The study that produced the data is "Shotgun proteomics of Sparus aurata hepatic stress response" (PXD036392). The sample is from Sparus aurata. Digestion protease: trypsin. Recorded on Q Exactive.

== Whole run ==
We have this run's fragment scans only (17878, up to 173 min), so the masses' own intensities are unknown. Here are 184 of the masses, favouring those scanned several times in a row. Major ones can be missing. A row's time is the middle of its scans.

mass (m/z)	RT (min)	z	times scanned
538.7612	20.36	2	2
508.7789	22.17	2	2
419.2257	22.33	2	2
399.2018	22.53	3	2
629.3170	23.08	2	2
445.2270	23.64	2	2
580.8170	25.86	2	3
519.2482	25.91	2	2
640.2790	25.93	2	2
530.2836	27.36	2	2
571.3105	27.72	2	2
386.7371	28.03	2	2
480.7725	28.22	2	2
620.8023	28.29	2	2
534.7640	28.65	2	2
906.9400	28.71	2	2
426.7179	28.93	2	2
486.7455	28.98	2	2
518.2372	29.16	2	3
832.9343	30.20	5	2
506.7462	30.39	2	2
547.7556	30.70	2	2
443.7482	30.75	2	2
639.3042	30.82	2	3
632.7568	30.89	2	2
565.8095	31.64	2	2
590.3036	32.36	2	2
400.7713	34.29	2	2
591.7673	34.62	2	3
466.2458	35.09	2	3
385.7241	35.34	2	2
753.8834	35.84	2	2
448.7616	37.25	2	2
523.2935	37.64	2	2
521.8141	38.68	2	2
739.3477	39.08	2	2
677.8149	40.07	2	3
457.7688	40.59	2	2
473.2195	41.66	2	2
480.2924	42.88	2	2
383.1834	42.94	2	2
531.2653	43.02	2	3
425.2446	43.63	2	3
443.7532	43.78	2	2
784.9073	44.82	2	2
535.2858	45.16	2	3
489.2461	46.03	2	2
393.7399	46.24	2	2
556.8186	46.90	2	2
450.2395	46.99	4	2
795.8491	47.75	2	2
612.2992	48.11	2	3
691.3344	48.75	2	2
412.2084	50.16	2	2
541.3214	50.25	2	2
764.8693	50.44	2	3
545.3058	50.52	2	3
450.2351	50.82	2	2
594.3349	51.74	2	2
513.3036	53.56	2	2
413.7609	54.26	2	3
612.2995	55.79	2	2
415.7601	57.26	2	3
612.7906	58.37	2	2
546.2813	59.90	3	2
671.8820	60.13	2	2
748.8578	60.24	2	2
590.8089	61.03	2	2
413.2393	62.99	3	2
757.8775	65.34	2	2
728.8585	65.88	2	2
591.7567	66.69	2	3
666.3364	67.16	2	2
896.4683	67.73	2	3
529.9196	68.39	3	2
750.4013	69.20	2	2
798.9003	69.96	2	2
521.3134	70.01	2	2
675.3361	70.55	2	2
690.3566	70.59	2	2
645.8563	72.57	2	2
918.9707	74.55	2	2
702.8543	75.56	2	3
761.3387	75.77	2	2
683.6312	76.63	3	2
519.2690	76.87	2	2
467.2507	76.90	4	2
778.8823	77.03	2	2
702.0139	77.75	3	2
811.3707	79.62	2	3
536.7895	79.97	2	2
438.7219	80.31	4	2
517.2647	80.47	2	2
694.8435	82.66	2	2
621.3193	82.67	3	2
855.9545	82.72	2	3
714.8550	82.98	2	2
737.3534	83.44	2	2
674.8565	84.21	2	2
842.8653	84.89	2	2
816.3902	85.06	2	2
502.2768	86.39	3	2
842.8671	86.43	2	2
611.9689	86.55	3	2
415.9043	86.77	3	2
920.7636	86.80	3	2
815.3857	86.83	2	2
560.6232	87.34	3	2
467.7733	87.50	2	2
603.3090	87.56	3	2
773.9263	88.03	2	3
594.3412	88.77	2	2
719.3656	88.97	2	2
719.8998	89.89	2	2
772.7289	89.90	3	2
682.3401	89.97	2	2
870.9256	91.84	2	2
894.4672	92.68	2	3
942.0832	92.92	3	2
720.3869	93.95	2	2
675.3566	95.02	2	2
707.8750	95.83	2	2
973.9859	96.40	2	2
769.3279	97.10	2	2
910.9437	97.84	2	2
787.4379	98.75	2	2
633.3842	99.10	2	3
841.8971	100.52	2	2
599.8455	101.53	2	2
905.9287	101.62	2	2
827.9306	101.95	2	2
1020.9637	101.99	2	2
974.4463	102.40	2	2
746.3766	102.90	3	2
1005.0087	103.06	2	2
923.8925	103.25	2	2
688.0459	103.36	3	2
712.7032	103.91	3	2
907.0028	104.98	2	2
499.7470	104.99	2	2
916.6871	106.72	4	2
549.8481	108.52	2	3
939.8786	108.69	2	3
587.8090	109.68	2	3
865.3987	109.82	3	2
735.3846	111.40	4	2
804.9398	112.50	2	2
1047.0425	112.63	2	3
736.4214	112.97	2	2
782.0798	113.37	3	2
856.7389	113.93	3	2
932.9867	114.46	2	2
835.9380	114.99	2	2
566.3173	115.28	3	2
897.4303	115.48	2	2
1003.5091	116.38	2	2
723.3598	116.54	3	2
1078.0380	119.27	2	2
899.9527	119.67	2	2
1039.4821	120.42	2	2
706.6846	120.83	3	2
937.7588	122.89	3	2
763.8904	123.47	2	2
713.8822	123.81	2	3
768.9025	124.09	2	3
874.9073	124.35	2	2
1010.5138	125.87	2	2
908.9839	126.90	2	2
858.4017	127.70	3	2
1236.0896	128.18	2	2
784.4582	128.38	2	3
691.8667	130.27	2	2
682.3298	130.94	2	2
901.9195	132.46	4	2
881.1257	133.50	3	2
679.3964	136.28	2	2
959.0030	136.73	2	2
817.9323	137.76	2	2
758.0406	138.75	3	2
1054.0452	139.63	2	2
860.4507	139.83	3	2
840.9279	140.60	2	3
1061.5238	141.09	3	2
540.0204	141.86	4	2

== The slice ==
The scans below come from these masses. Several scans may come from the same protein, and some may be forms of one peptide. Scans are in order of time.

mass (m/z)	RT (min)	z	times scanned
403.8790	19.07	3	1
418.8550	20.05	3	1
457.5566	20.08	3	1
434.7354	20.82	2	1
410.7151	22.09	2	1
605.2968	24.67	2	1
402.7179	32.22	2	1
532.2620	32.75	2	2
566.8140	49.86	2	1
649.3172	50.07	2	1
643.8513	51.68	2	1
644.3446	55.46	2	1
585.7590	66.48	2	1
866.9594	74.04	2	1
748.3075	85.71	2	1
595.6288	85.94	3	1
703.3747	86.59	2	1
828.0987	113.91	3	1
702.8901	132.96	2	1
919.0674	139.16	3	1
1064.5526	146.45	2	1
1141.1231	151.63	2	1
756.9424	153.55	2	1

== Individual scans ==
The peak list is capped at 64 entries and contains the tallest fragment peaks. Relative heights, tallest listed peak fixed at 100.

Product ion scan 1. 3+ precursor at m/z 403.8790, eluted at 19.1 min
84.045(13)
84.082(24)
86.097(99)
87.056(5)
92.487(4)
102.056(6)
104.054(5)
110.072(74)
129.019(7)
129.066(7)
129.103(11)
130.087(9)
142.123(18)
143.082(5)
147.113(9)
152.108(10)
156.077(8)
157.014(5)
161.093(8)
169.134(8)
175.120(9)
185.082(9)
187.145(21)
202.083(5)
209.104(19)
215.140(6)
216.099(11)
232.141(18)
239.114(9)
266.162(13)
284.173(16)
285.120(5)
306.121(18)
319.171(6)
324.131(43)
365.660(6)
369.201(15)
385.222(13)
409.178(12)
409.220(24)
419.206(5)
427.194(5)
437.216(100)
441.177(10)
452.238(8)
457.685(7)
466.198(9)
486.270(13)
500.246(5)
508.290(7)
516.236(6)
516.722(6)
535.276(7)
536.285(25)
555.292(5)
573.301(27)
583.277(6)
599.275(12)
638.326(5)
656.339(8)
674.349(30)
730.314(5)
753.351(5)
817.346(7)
Marked peaks: {"84.082": "immonium K-NH3", "86.097": "immonium L/I", "110.072": "immonium H", "129.103": "y1-H2O", "130.087": "y1-NH3", "147.113": "y1", "209.104": "b2", "239.114": "TH internal", "266.162": "y2-H2O", "284.173": "y2", "306.121": "b3-H2O", "319.171": "b6++", "324.131": "b3", "385.222": "y3", "409.220": "a4", "419.206": "b4-H2O", "427.194": "STTH internal", "437.216": "b4", "486.270": "y4", "508.290": "a5", "536.285": "b5", "555.292": "y5-H2O", "573.301": "y5", "656.339": "y6-H2O", "674.349": "y6"}
Top candidate: HADLVTSTTHK (confidence 99%)
Protein: Serine hydroxymethyltransferase (SHMT2, A0A671VP96)

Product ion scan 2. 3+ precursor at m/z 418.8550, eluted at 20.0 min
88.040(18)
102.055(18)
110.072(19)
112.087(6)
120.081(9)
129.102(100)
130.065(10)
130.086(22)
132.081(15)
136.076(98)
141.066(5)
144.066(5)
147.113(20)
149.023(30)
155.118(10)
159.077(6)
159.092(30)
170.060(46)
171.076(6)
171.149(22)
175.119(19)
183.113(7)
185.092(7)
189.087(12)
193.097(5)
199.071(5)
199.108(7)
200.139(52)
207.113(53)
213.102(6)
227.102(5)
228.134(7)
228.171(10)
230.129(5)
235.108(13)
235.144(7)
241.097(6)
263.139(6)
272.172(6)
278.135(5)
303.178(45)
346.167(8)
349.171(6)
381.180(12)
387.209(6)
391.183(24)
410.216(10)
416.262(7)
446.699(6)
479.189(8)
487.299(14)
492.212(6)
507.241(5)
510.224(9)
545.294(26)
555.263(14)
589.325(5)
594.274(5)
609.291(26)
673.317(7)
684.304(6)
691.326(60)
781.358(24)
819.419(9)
Marked peaks: {"88.040": "immonium D", "102.055": "immonium E", "110.072": "immonium H", "112.087": "immonium R-NH3", "159.092": "immonium W", "175.119": "y1", "230.129": "a2", "278.135": "y4++", "303.178": "y2", "391.183": "y6++", "446.699": "y7-H2O++", "555.263": "y4", "684.304": "y5", "781.358": "y6"}
Top candidate: WASEPEHDQR (confidence 99%)
Protein: Cytochrome c1, heme protein, mitochondrial (Cyc1, A0A0F6MX22)

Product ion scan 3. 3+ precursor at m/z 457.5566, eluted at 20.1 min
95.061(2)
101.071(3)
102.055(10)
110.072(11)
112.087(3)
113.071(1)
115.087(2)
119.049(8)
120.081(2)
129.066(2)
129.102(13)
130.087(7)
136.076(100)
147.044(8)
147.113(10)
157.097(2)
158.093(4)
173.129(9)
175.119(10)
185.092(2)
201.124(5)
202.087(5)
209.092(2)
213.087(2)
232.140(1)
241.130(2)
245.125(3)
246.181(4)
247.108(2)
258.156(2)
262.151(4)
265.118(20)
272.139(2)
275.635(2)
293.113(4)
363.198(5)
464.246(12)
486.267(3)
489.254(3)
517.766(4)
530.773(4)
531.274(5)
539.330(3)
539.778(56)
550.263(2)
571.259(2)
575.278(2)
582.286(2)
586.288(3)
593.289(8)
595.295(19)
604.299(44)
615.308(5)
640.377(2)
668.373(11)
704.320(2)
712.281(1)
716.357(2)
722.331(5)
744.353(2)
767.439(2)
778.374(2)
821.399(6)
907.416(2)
Marked peaks: {"102.055": "immonium E", "112.087": "immonium R-NH3", "136.076": "immonium Y", "158.093": "y1-NH3", "175.119": "y1", "245.125": "y2-NH3", "258.156": "TR internal", "262.151": "y2", "265.118": "a2", "275.635": "b4++", "293.113": "b2", "363.198": "y3", "464.246": "y4", "486.267": "ETRV internal", "489.254": "y8++", "530.773": "y9-H2O++", "539.778": "y9++", "550.263": "b4", "575.278": "y5-H2O", "593.289": "y5", "595.295": "y10-H2O++", "604.299": "y10++", "704.320": "y6-H2O", "722.331": "y6", "778.374": "b6", "821.399": "y7", "907.416": "b7"}
Top candidate: YETRVEETTSR (confidence 99%)
Protein: Complement component C9 (c9, A0A671XHX8)

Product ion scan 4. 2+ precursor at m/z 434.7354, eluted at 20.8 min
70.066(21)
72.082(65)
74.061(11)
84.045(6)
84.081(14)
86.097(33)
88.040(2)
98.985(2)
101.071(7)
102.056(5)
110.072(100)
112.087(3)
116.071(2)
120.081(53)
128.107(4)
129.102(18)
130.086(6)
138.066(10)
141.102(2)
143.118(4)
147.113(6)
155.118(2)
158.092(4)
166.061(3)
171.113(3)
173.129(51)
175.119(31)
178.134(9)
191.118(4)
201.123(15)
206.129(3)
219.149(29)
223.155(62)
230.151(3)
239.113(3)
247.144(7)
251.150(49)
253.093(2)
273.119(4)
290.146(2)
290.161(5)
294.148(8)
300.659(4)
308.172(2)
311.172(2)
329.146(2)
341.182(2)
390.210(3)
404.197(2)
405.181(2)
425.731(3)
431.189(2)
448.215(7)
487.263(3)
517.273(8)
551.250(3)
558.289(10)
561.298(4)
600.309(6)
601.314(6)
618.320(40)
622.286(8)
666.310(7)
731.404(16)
Marked peaks: {"86.097": "immonium L/I", "88.040": "immonium D", "110.072": "immonium H", "112.087": "immonium R-NH3", "143.118": "LG-CO internal", "158.092": "y1-NH3", "171.113": "LG internal", "173.129": "IS-CO internal", "175.119": "y1", "201.123": "IS internal", "223.155": "a2", "251.150": "b2", "273.119": "y2-NH3", "290.146": "y2", "300.659": "y6-H2O++", "308.172": "b3", "425.731": "precursor-H2O++", "431.189": "y4-NH3", "448.215": "y4", "561.298": "y5", "600.309": "y6-H2O", "618.320": "y6", "731.404": "y7"}
Top candidate: HLGISADR (confidence 99%)
Protein: Macrophage migration inhibitory factor (MIF, A0A671UYP2)

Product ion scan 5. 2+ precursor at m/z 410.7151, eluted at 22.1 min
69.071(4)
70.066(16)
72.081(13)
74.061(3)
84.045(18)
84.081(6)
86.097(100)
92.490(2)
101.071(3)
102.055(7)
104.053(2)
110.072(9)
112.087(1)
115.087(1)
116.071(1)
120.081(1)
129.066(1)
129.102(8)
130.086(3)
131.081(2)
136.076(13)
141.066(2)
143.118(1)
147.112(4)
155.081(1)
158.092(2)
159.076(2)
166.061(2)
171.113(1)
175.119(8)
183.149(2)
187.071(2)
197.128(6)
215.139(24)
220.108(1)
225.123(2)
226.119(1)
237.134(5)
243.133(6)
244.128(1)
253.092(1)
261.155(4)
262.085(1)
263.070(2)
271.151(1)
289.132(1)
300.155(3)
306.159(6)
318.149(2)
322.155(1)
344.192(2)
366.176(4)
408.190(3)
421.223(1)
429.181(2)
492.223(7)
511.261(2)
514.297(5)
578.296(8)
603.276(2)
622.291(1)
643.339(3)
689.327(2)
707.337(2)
Marked peaks: {"84.045": "immonium E-H2O", "84.081": "immonium K-NH3", "86.097": "immonium L/I", "102.055": "immonium E", "104.053": "immonium M", "129.102": "y1-H2O", "130.086": "y1-NH3", "143.118": "GL-CO internal", "147.112": "y1", "159.076": "EG-CO internal", "171.113": "GL internal", "187.071": "EG internal", "215.139": "a2", "225.123": "b2-H2O", "243.133": "b2", "244.128": "y2-NH3", "261.155": "y2", "262.085": "M[Oxidation]N internal", "300.155": "b3", "318.149": "GLM[Oxidation] internal", "344.192": "y3-CH4SO", "408.190": "y3", "514.297": "y5-CH4SO", "578.296": "y5", "643.339": "y6-CH4SO", "689.327": "y6-H2O", "707.337": "y6"}
Top candidate: IEGLM[Oxidation]NK (confidence 99%)
Protein: Fibrinogen alpha chain (fga, A0A671UFZ0)

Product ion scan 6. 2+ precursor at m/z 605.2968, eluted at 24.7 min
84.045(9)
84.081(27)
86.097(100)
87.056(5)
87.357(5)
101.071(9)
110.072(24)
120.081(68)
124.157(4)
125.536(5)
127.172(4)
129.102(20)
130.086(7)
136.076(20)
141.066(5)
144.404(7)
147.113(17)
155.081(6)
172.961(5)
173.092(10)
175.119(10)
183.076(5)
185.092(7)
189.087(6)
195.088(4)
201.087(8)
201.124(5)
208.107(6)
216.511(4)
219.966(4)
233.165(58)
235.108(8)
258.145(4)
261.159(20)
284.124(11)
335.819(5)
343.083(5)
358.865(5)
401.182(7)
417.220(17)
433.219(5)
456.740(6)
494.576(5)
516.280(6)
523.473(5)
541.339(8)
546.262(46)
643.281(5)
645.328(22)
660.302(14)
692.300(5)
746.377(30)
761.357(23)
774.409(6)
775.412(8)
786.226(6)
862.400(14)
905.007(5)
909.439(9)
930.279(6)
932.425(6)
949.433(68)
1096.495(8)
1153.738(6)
Marked peaks: {"84.045": "immonium E-H2O", "86.097": "immonium L/I", "87.056": "immonium N", "101.071": "immonium Q", "120.081": "immonium F", "175.119": "y1", "189.087": "ST internal", "233.165": "a2", "235.108": "FS internal", "261.159": "b2", "546.262": "y5", "643.281": "y6-NH3", "660.302": "y6", "761.357": "y7", "862.400": "y8", "949.433": "y9", "1096.495": "y10"}
Top candidate: IFSTTNGGQER (confidence 99%)
Protein: Amine oxidase (mao, A0A671TPY8)

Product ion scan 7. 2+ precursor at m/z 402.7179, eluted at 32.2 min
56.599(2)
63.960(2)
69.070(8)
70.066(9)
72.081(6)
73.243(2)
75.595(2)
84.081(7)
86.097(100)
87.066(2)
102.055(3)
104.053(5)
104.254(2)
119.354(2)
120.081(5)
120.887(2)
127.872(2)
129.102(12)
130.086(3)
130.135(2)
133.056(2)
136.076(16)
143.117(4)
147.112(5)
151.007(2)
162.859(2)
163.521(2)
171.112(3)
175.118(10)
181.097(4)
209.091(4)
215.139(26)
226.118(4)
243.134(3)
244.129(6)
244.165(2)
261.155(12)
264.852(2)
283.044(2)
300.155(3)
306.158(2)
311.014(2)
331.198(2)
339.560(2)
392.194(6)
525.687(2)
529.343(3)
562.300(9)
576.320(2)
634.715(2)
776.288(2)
Compared with scan 5, this peptide measures about 15.99 Da lighter. The peaks in common include that scan's b2, b3, y1 and y2. Moved by the same mass: scan 5's y3 to 392.194, y5 to 562.300.
Marked peaks: {"84.081": "immonium K-NH3", "86.097": "immonium L/I", "102.055": "immonium E", "104.053": "immonium M", "129.102": "y1-H2O", "130.086": "y1-NH3", "143.117": "GL-CO internal", "147.112": "y1", "171.112": "GL internal", "215.139": "a2", "243.134": "b2", "244.129": "y2-NH3", "261.155": "y2", "300.155": "b3", "392.194": "y3", "562.300": "y5"}
Top candidate: IEGLMNK (confidence 95%)
Protein: Fibrinogen alpha chain (fga, A0A671UFZ0)

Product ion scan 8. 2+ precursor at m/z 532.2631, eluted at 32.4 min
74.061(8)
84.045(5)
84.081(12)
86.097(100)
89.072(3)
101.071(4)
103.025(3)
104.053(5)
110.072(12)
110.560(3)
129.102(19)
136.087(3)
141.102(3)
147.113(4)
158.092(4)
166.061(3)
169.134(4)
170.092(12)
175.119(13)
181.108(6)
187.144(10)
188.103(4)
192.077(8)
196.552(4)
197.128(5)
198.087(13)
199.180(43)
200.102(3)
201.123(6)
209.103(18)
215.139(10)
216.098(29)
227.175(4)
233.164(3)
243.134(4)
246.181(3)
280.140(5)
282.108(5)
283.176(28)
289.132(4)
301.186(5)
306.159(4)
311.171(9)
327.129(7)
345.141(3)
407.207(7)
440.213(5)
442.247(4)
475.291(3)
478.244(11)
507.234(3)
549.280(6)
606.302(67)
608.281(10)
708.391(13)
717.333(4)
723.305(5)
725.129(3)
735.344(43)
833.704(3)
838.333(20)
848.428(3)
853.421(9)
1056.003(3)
Marked peaks: {"74.061": "immonium T", "84.045": "immonium E-H2O", "86.097": "immonium L/I", "104.053": "immonium M", "158.092": "y1-NH3", "175.119": "y1", "187.144": "TL-CO internal", "188.103": "a3", "197.128": "TL-H2O internal", "198.087": "b3-H2O", "200.102": "GAA internal", "215.139": "TL internal", "216.098": "b3", "243.134": "LE internal", "289.132": "y2-NH3", "306.159": "y2", "311.171": "b4-H2O", "407.207": "y3", "440.213": "b5-H2O", "478.244": "y4", "549.280": "y5", "606.302": "y6", "717.333": "y7-H2O", "735.344": "y7", "848.428": "y8"}
Top candidate: GGTLEGAATMR (confidence 99%)
Protein: Complement component C9 (c9, A0A671XHX8)

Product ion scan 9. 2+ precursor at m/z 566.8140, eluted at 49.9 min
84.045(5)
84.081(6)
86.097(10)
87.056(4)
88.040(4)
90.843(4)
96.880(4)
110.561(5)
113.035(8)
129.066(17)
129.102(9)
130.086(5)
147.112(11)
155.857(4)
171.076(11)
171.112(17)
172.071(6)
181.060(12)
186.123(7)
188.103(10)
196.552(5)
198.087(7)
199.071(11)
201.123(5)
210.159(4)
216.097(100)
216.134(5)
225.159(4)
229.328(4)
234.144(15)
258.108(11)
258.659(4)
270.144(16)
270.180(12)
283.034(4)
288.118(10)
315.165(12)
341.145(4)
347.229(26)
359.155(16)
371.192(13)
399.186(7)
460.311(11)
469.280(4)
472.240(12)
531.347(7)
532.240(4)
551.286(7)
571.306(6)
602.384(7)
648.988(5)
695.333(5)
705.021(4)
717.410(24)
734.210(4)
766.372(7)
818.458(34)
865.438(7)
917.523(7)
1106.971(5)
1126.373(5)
Marked peaks: {"84.081": "immonium K-NH3", "86.097": "immonium L/I", "87.056": "immonium N", "88.040": "immonium D", "129.102": "y1-H2O", "130.086": "y1-NH3", "147.112": "y1", "188.103": "a2", "198.087": "b2-H2O", "199.071": "b2-NH3", "201.123": "VT internal", "216.097": "b2", "216.134": "y2-H2O", "234.144": "y2", "258.108": "DAA internal", "288.118": "TDA internal", "315.165": "b3", "347.229": "y3", "359.155": "TDAA internal", "371.192": "DAAI internal", "399.186": "b4-NH3", "460.311": "y4", "531.347": "y5", "602.384": "y6", "717.410": "y7", "818.458": "y8", "917.523": "y9"}
Top candidate: TNVTDAAILSK (confidence 99%)
Protein: Dehydrogenase/reductase 9 (DHRS9, A0A671UUN0)

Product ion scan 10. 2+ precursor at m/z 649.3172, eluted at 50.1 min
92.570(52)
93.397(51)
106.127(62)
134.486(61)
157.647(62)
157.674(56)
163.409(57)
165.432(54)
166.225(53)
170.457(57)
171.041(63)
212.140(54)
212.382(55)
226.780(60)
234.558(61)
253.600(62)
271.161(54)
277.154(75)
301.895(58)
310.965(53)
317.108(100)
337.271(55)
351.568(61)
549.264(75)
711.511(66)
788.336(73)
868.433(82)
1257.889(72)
Marked peaks: {"317.108": "b3", "868.433": "y8"}
Top candidate: SNDISTPTFSTK (confidence 60%)
Protein: Proteasome (prosome, macropain) assembly chaperone 3 (PSMG3, A0A671TYJ9), if the peptide is right

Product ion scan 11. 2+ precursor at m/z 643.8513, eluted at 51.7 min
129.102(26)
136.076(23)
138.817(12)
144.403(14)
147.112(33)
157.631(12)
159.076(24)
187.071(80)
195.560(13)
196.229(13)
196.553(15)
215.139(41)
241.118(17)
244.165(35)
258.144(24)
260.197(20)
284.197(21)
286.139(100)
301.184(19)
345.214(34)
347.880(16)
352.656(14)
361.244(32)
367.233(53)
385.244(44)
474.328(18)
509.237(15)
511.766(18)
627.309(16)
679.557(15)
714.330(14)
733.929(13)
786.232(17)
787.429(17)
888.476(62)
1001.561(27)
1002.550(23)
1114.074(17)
Marked peaks: {"129.102": "y1-H2O", "147.112": "y1", "159.076": "a2", "187.071": "b2", "215.139": "IT internal", "244.165": "y2", "258.144": "a3", "284.197": "AVI internal", "286.139": "b3", "345.214": "y3", "385.244": "AVIT internal", "787.429": "y8", "888.476": "y9", "1001.561": "y10"}
Top candidate: DAVITSNGALTPK (confidence 99%)
Protein: Alpha-aminoadipic semialdehyde synthase, mitochondrial (AASS, A0A671V066)

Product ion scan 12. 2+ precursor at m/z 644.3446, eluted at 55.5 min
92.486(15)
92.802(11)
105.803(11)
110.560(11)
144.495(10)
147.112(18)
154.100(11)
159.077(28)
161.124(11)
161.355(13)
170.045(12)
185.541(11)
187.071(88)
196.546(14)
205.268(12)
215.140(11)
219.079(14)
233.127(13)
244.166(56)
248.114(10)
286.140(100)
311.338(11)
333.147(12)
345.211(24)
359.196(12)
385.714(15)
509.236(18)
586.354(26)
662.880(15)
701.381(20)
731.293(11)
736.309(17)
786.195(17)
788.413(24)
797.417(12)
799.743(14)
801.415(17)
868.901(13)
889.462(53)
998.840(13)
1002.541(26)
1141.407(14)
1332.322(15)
Relative to scan 11, the neutral mass is about 0.99 Da heavier. Recurring here: that scan's b2, b3, y1, y2 and y3. Shifted by that mass: scan 11's y8 to 788.413, y9 to 889.462, y10 to 1002.541.
Marked peaks: {"147.112": "y1", "159.077": "a2", "187.071": "b2", "215.140": "IT internal", "244.166": "y2", "286.140": "b3", "345.211": "y3", "586.354": "y6", "701.381": "y7", "788.413": "y8", "889.462": "y9", "1002.541": "y10"}
Top candidate: DAVITSN[Deamidated]GALTPK (confidence 99%)
Protein: Alpha-aminoadipic semialdehyde synthase, mitochondrial (AASS, A0A671V066)

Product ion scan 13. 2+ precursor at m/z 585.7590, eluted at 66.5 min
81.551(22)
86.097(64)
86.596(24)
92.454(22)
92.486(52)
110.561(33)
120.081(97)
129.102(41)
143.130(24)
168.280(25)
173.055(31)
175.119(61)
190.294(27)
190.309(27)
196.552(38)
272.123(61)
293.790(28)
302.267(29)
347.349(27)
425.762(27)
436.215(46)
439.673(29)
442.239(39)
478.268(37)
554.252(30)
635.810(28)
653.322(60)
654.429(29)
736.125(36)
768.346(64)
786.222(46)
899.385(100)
Marked peaks: {"173.055": "b2", "175.119": "y1", "272.123": "b3", "554.252": "y4", "653.322": "y5", "768.346": "y6", "899.385": "y7"}
Top candidate: DGVMDVDTYR (confidence 99%)
Protein: Complement component C9 (c9, A0A671XHX8)

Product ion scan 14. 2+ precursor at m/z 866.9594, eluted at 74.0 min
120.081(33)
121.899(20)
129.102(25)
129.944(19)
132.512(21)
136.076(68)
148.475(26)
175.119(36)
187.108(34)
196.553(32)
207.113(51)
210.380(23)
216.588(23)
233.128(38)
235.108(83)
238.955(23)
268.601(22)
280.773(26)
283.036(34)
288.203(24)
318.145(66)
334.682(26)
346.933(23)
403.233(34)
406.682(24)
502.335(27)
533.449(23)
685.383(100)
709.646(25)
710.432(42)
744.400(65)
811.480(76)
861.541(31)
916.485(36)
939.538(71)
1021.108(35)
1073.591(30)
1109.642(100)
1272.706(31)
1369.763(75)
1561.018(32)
Marked peaks: {"136.076": "immonium Y", "175.119": "y1", "207.113": "a2", "235.108": "b2", "288.203": "y2", "318.145": "PYG internal", "502.335": "y4", "685.383": "y12++", "710.432": "y6", "811.480": "y7", "939.538": "y8", "1109.642": "y10", "1272.706": "y11", "1369.763": "y12"}
Top candidate: YAEPYGIQTAHTLIR (confidence 90%)
Protein: Alpha-aminoadipic semialdehyde synthase, mitochondrial (AASS, A0A671V066)

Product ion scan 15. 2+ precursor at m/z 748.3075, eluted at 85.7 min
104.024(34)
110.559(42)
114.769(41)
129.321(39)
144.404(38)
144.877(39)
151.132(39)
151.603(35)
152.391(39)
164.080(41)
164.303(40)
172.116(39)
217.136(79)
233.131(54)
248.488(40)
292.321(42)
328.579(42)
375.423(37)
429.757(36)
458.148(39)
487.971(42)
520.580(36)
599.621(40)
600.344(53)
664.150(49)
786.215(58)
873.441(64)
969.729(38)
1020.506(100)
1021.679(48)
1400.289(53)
Marked peaks: -
Top candidate: unassigned

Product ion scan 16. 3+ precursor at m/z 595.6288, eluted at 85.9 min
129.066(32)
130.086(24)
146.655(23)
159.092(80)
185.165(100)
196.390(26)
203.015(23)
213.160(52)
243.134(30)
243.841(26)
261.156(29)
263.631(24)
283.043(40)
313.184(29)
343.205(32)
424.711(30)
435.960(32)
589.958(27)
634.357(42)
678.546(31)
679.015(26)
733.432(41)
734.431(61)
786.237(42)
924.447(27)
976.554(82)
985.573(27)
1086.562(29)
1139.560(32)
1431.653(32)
Marked peaks: {"130.086": "y1-NH3", "159.092": "immonium W", "589.958": "precursor-NH3+++", "634.357": "y5", "1086.562": "y9"}
Top candidate: QQWQQLHDSLTSWK (confidence 60%)
Protein: Eukaryotic translation initiation factor 3 subunit M (EIF3M, A0A671VKU3), if the peptide is right

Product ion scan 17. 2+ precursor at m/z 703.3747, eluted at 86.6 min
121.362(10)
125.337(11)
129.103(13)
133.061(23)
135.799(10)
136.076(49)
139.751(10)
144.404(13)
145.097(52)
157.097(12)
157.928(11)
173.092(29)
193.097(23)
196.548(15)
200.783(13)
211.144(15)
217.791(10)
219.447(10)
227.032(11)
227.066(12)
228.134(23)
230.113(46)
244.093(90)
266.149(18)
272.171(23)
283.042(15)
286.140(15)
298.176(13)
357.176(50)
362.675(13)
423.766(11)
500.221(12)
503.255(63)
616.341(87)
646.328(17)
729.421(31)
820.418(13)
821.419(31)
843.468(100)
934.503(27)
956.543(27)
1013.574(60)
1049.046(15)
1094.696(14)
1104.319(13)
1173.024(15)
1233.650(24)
Marked peaks: {"136.076": "immonium Y", "145.097": "a2", "173.092": "b2", "228.134": "IN internal", "230.113": "b3", "272.171": "y2", "503.255": "y5", "616.341": "y6", "729.421": "y7", "843.468": "y8", "956.543": "y9", "1013.574": "y10", "1233.650": "y12"}
Top candidate: TAGYGINILGSSPR (confidence 99%)
Protein: Complement component C9 (c9, A0A671XHX8)

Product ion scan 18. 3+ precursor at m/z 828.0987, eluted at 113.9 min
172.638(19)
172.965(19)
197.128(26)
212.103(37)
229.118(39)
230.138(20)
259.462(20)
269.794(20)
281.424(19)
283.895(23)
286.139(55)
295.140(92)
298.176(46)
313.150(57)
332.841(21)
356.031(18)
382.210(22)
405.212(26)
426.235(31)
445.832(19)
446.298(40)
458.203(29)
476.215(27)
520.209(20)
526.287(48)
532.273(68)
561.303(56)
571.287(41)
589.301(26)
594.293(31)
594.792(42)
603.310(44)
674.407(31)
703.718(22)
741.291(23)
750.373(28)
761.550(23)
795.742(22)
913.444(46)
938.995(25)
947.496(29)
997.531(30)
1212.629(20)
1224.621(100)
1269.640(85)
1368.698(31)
Marked peaks: {"295.140": "PNT-H2O internal", "298.176": "PVT internal", "313.150": "PNT internal", "426.235": "y8-NH3++", "446.298": "y4", "458.203": "b4-H2O", "476.215": "b4", "526.287": "PVTLD internal", "561.303": "a5", "571.287": "b5-H2O", "589.301": "b5", "674.407": "y6", "938.995": "y18-NH3++", "947.496": "y18++", "997.531": "y9", "1212.629": "y11", "1269.640": "y12", "1368.698": "y13"}
Top candidate: YPNTIPVTLDVGSQEGHLDSLVK (confidence 90%)
Protein: Alpha-aminoadipic semialdehyde synthase, mitochondrial (AASS, A0A671V066)

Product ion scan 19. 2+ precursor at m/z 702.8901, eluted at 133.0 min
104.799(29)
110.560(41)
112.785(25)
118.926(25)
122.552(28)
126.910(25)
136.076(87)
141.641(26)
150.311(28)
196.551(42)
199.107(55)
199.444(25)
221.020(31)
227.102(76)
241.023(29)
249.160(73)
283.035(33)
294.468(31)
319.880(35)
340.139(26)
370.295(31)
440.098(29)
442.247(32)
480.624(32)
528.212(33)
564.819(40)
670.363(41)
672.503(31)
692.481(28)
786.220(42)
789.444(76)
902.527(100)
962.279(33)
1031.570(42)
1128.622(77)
Marked peaks: {"136.076": "immonium Y", "249.160": "a2", "564.819": "y10++", "789.444": "y7", "902.527": "y8", "1031.570": "y9", "1128.622": "y10"}
Top candidate: YIPELSLSDVLR (confidence 90%)
Protein: L-2-hydroxyglutarate dehydrogenase, mitochondrial (L2HGDH, A0A671X3U8)

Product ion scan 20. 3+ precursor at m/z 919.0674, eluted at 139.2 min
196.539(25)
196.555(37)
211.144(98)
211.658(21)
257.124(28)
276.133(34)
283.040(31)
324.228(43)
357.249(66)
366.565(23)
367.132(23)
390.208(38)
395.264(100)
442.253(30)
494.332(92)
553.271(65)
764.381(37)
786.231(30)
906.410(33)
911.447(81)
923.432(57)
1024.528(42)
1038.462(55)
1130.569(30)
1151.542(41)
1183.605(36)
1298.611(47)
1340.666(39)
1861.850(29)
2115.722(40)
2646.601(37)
Marked peaks: {"390.208": "y3", "553.271": "y4", "906.410": "y7-NH3", "923.432": "y7", "1038.462": "y8", "1151.542": "y9", "1298.611": "y10"}
Top candidate: SSDTENGFDTFQQFLDNQQYTNR (confidence 90%)
Protein: phosphoethanolamine N-methyltransferase (pmt, A0A671VYI3)

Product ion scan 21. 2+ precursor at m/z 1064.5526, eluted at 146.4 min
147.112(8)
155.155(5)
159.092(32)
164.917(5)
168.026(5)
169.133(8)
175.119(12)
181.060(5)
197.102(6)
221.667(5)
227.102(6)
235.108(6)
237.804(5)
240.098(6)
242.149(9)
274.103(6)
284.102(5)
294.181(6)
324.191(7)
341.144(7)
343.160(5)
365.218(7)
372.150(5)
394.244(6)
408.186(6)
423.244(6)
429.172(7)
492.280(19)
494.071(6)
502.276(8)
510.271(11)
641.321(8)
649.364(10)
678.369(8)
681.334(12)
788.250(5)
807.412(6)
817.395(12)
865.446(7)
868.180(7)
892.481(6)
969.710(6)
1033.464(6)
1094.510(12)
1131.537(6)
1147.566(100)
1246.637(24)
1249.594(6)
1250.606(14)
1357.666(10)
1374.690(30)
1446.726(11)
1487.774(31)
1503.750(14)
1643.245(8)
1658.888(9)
Marked peaks: {"159.092": "immonium W", "175.119": "y1", "242.149": "LQ internal", "343.160": "b3", "372.150": "DQQ internal", "429.172": "DQQG internal", "641.321": "b6", "678.369": "y5", "807.412": "y6", "865.446": "b8-NH3", "1147.566": "y9", "1246.637": "y10", "1357.666": "y11-NH3", "1374.690": "y11", "1487.774": "y12"}
Top candidate: VDQQGILQVPGWEWAVFR (confidence 90%)
Protein: Allantoate amidinohydrolase (S4W3N7)

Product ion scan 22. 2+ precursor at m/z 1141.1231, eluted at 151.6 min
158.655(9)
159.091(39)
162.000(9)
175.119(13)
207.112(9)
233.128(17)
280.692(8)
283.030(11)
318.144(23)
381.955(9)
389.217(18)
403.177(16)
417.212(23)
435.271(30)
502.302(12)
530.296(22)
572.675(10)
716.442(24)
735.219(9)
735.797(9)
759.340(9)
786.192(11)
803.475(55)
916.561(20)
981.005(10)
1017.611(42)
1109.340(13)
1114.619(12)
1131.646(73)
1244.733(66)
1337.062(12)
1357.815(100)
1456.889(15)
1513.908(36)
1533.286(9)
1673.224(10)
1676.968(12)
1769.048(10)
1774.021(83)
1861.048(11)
Marked peaks: {"159.091": "immonium W", "175.119": "y1", "207.112": "a2", "318.144": "PYG internal", "403.177": "b3-H2O", "417.212": "PYGV internal", "435.271": "y3", "530.296": "PYGVL internal", "716.442": "y6", "803.475": "y7", "916.561": "y8", "1017.611": "y9", "1114.619": "y10-NH3", "1131.646": "y10", "1244.733": "y11", "1357.815": "y12", "1456.889": "y13", "1513.908": "y14", "1676.968": "y15", "1774.021": "y16", "1861.048": "y17"}
Top candidate: FSWSPYGVLLNTISPAIFLR (confidence 99%)
Protein: Alpha-aminoadipic semialdehyde synthase, mitochondrial (AASS, A0A671V066)

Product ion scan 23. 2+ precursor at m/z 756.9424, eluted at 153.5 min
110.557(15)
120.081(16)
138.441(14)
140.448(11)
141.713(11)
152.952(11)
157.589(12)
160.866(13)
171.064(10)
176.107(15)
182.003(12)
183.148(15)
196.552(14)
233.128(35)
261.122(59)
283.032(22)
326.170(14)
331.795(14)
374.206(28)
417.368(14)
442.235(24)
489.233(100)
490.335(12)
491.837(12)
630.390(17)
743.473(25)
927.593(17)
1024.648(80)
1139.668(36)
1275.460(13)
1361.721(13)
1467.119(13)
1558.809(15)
Marked peaks: {"120.081": "immonium F", "630.390": "y4", "743.473": "y5", "927.593": "y7", "1024.648": "y8"}
Top candidate: GVNFAPALIRLWR (confidence 90%)
Protein: NACHT domain-containing protein (A0A671UIR5)

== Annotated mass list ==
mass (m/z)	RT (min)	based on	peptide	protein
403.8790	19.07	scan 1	HADLVTSTTHK	SHMT2
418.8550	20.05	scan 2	WASEPEHDQR	Cyc1
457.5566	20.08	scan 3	YETRVEETTSR	Complement component C9 (A0A671XHX8)
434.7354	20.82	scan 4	HLGISADR	MIF
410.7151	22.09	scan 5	IEGLM[Oxidation]NK	fga
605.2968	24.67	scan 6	IFSTTNGGQER	mao
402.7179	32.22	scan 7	IEGLMNK	fga
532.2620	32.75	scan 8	GGTLEGAATMR	Complement component C9 (A0A671XHX8)
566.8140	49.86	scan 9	TNVTDAAILSK	DHRS9
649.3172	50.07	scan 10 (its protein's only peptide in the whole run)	SNDISTPTFSTK (uncertain)	PSMG3, if the peptide is right (rests on one peptide)
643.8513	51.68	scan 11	DAVITSNGALTPK	AASS
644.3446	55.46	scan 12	DAVITSN[Deamidated]GALTPK	AASS
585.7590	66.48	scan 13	DGVMDVDTYR	Complement component C9 (A0A671XHX8)
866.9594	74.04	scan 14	YAEPYGIQTAHTLIR	AASS
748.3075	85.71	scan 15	no label	-
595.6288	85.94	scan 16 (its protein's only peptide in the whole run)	QQWQQLHDSLTSWK (uncertain)	EIF3M, if the peptide is right (rests on one peptide)
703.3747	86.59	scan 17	TAGYGINILGSSPR	Complement component C9 (A0A671XHX8)
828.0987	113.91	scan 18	YPNTIPVTLDVGSQEGHLDSLVK	AASS
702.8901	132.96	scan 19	YIPELSLSDVLR	L2HGDH
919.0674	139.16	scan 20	SSDTENGFDTFQQFLDNQQYTNR	pmt
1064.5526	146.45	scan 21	VDQQGILQVPGWEWAVFR	Allantoate amidinohydrolase (S4W3N7)
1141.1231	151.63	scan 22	FSWSPYGVLLNTISPAIFLR	AASS
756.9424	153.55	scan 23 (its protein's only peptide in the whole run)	GVNFAPALIRLWR	NACHT domain-containing protein (A0A671UIR5) (rests on one peptide)

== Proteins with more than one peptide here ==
- Scans 3, 8, 13 and 17: 4 peptides of Complement component C9 (c9, A0A671XHX8). These scans cover residues 157-170, 206-216, 419-429 and 435-444 of its 590 residues.
- Scans 11, 12, 14, 18 and 22: 4 peptides of Alpha-aminoadipic semialdehyde synthase, mitochondrial (AASS, A0A671V066). These scans cover residues 449-461, 527-549, 654-673 and 712-726 of its 930 residues.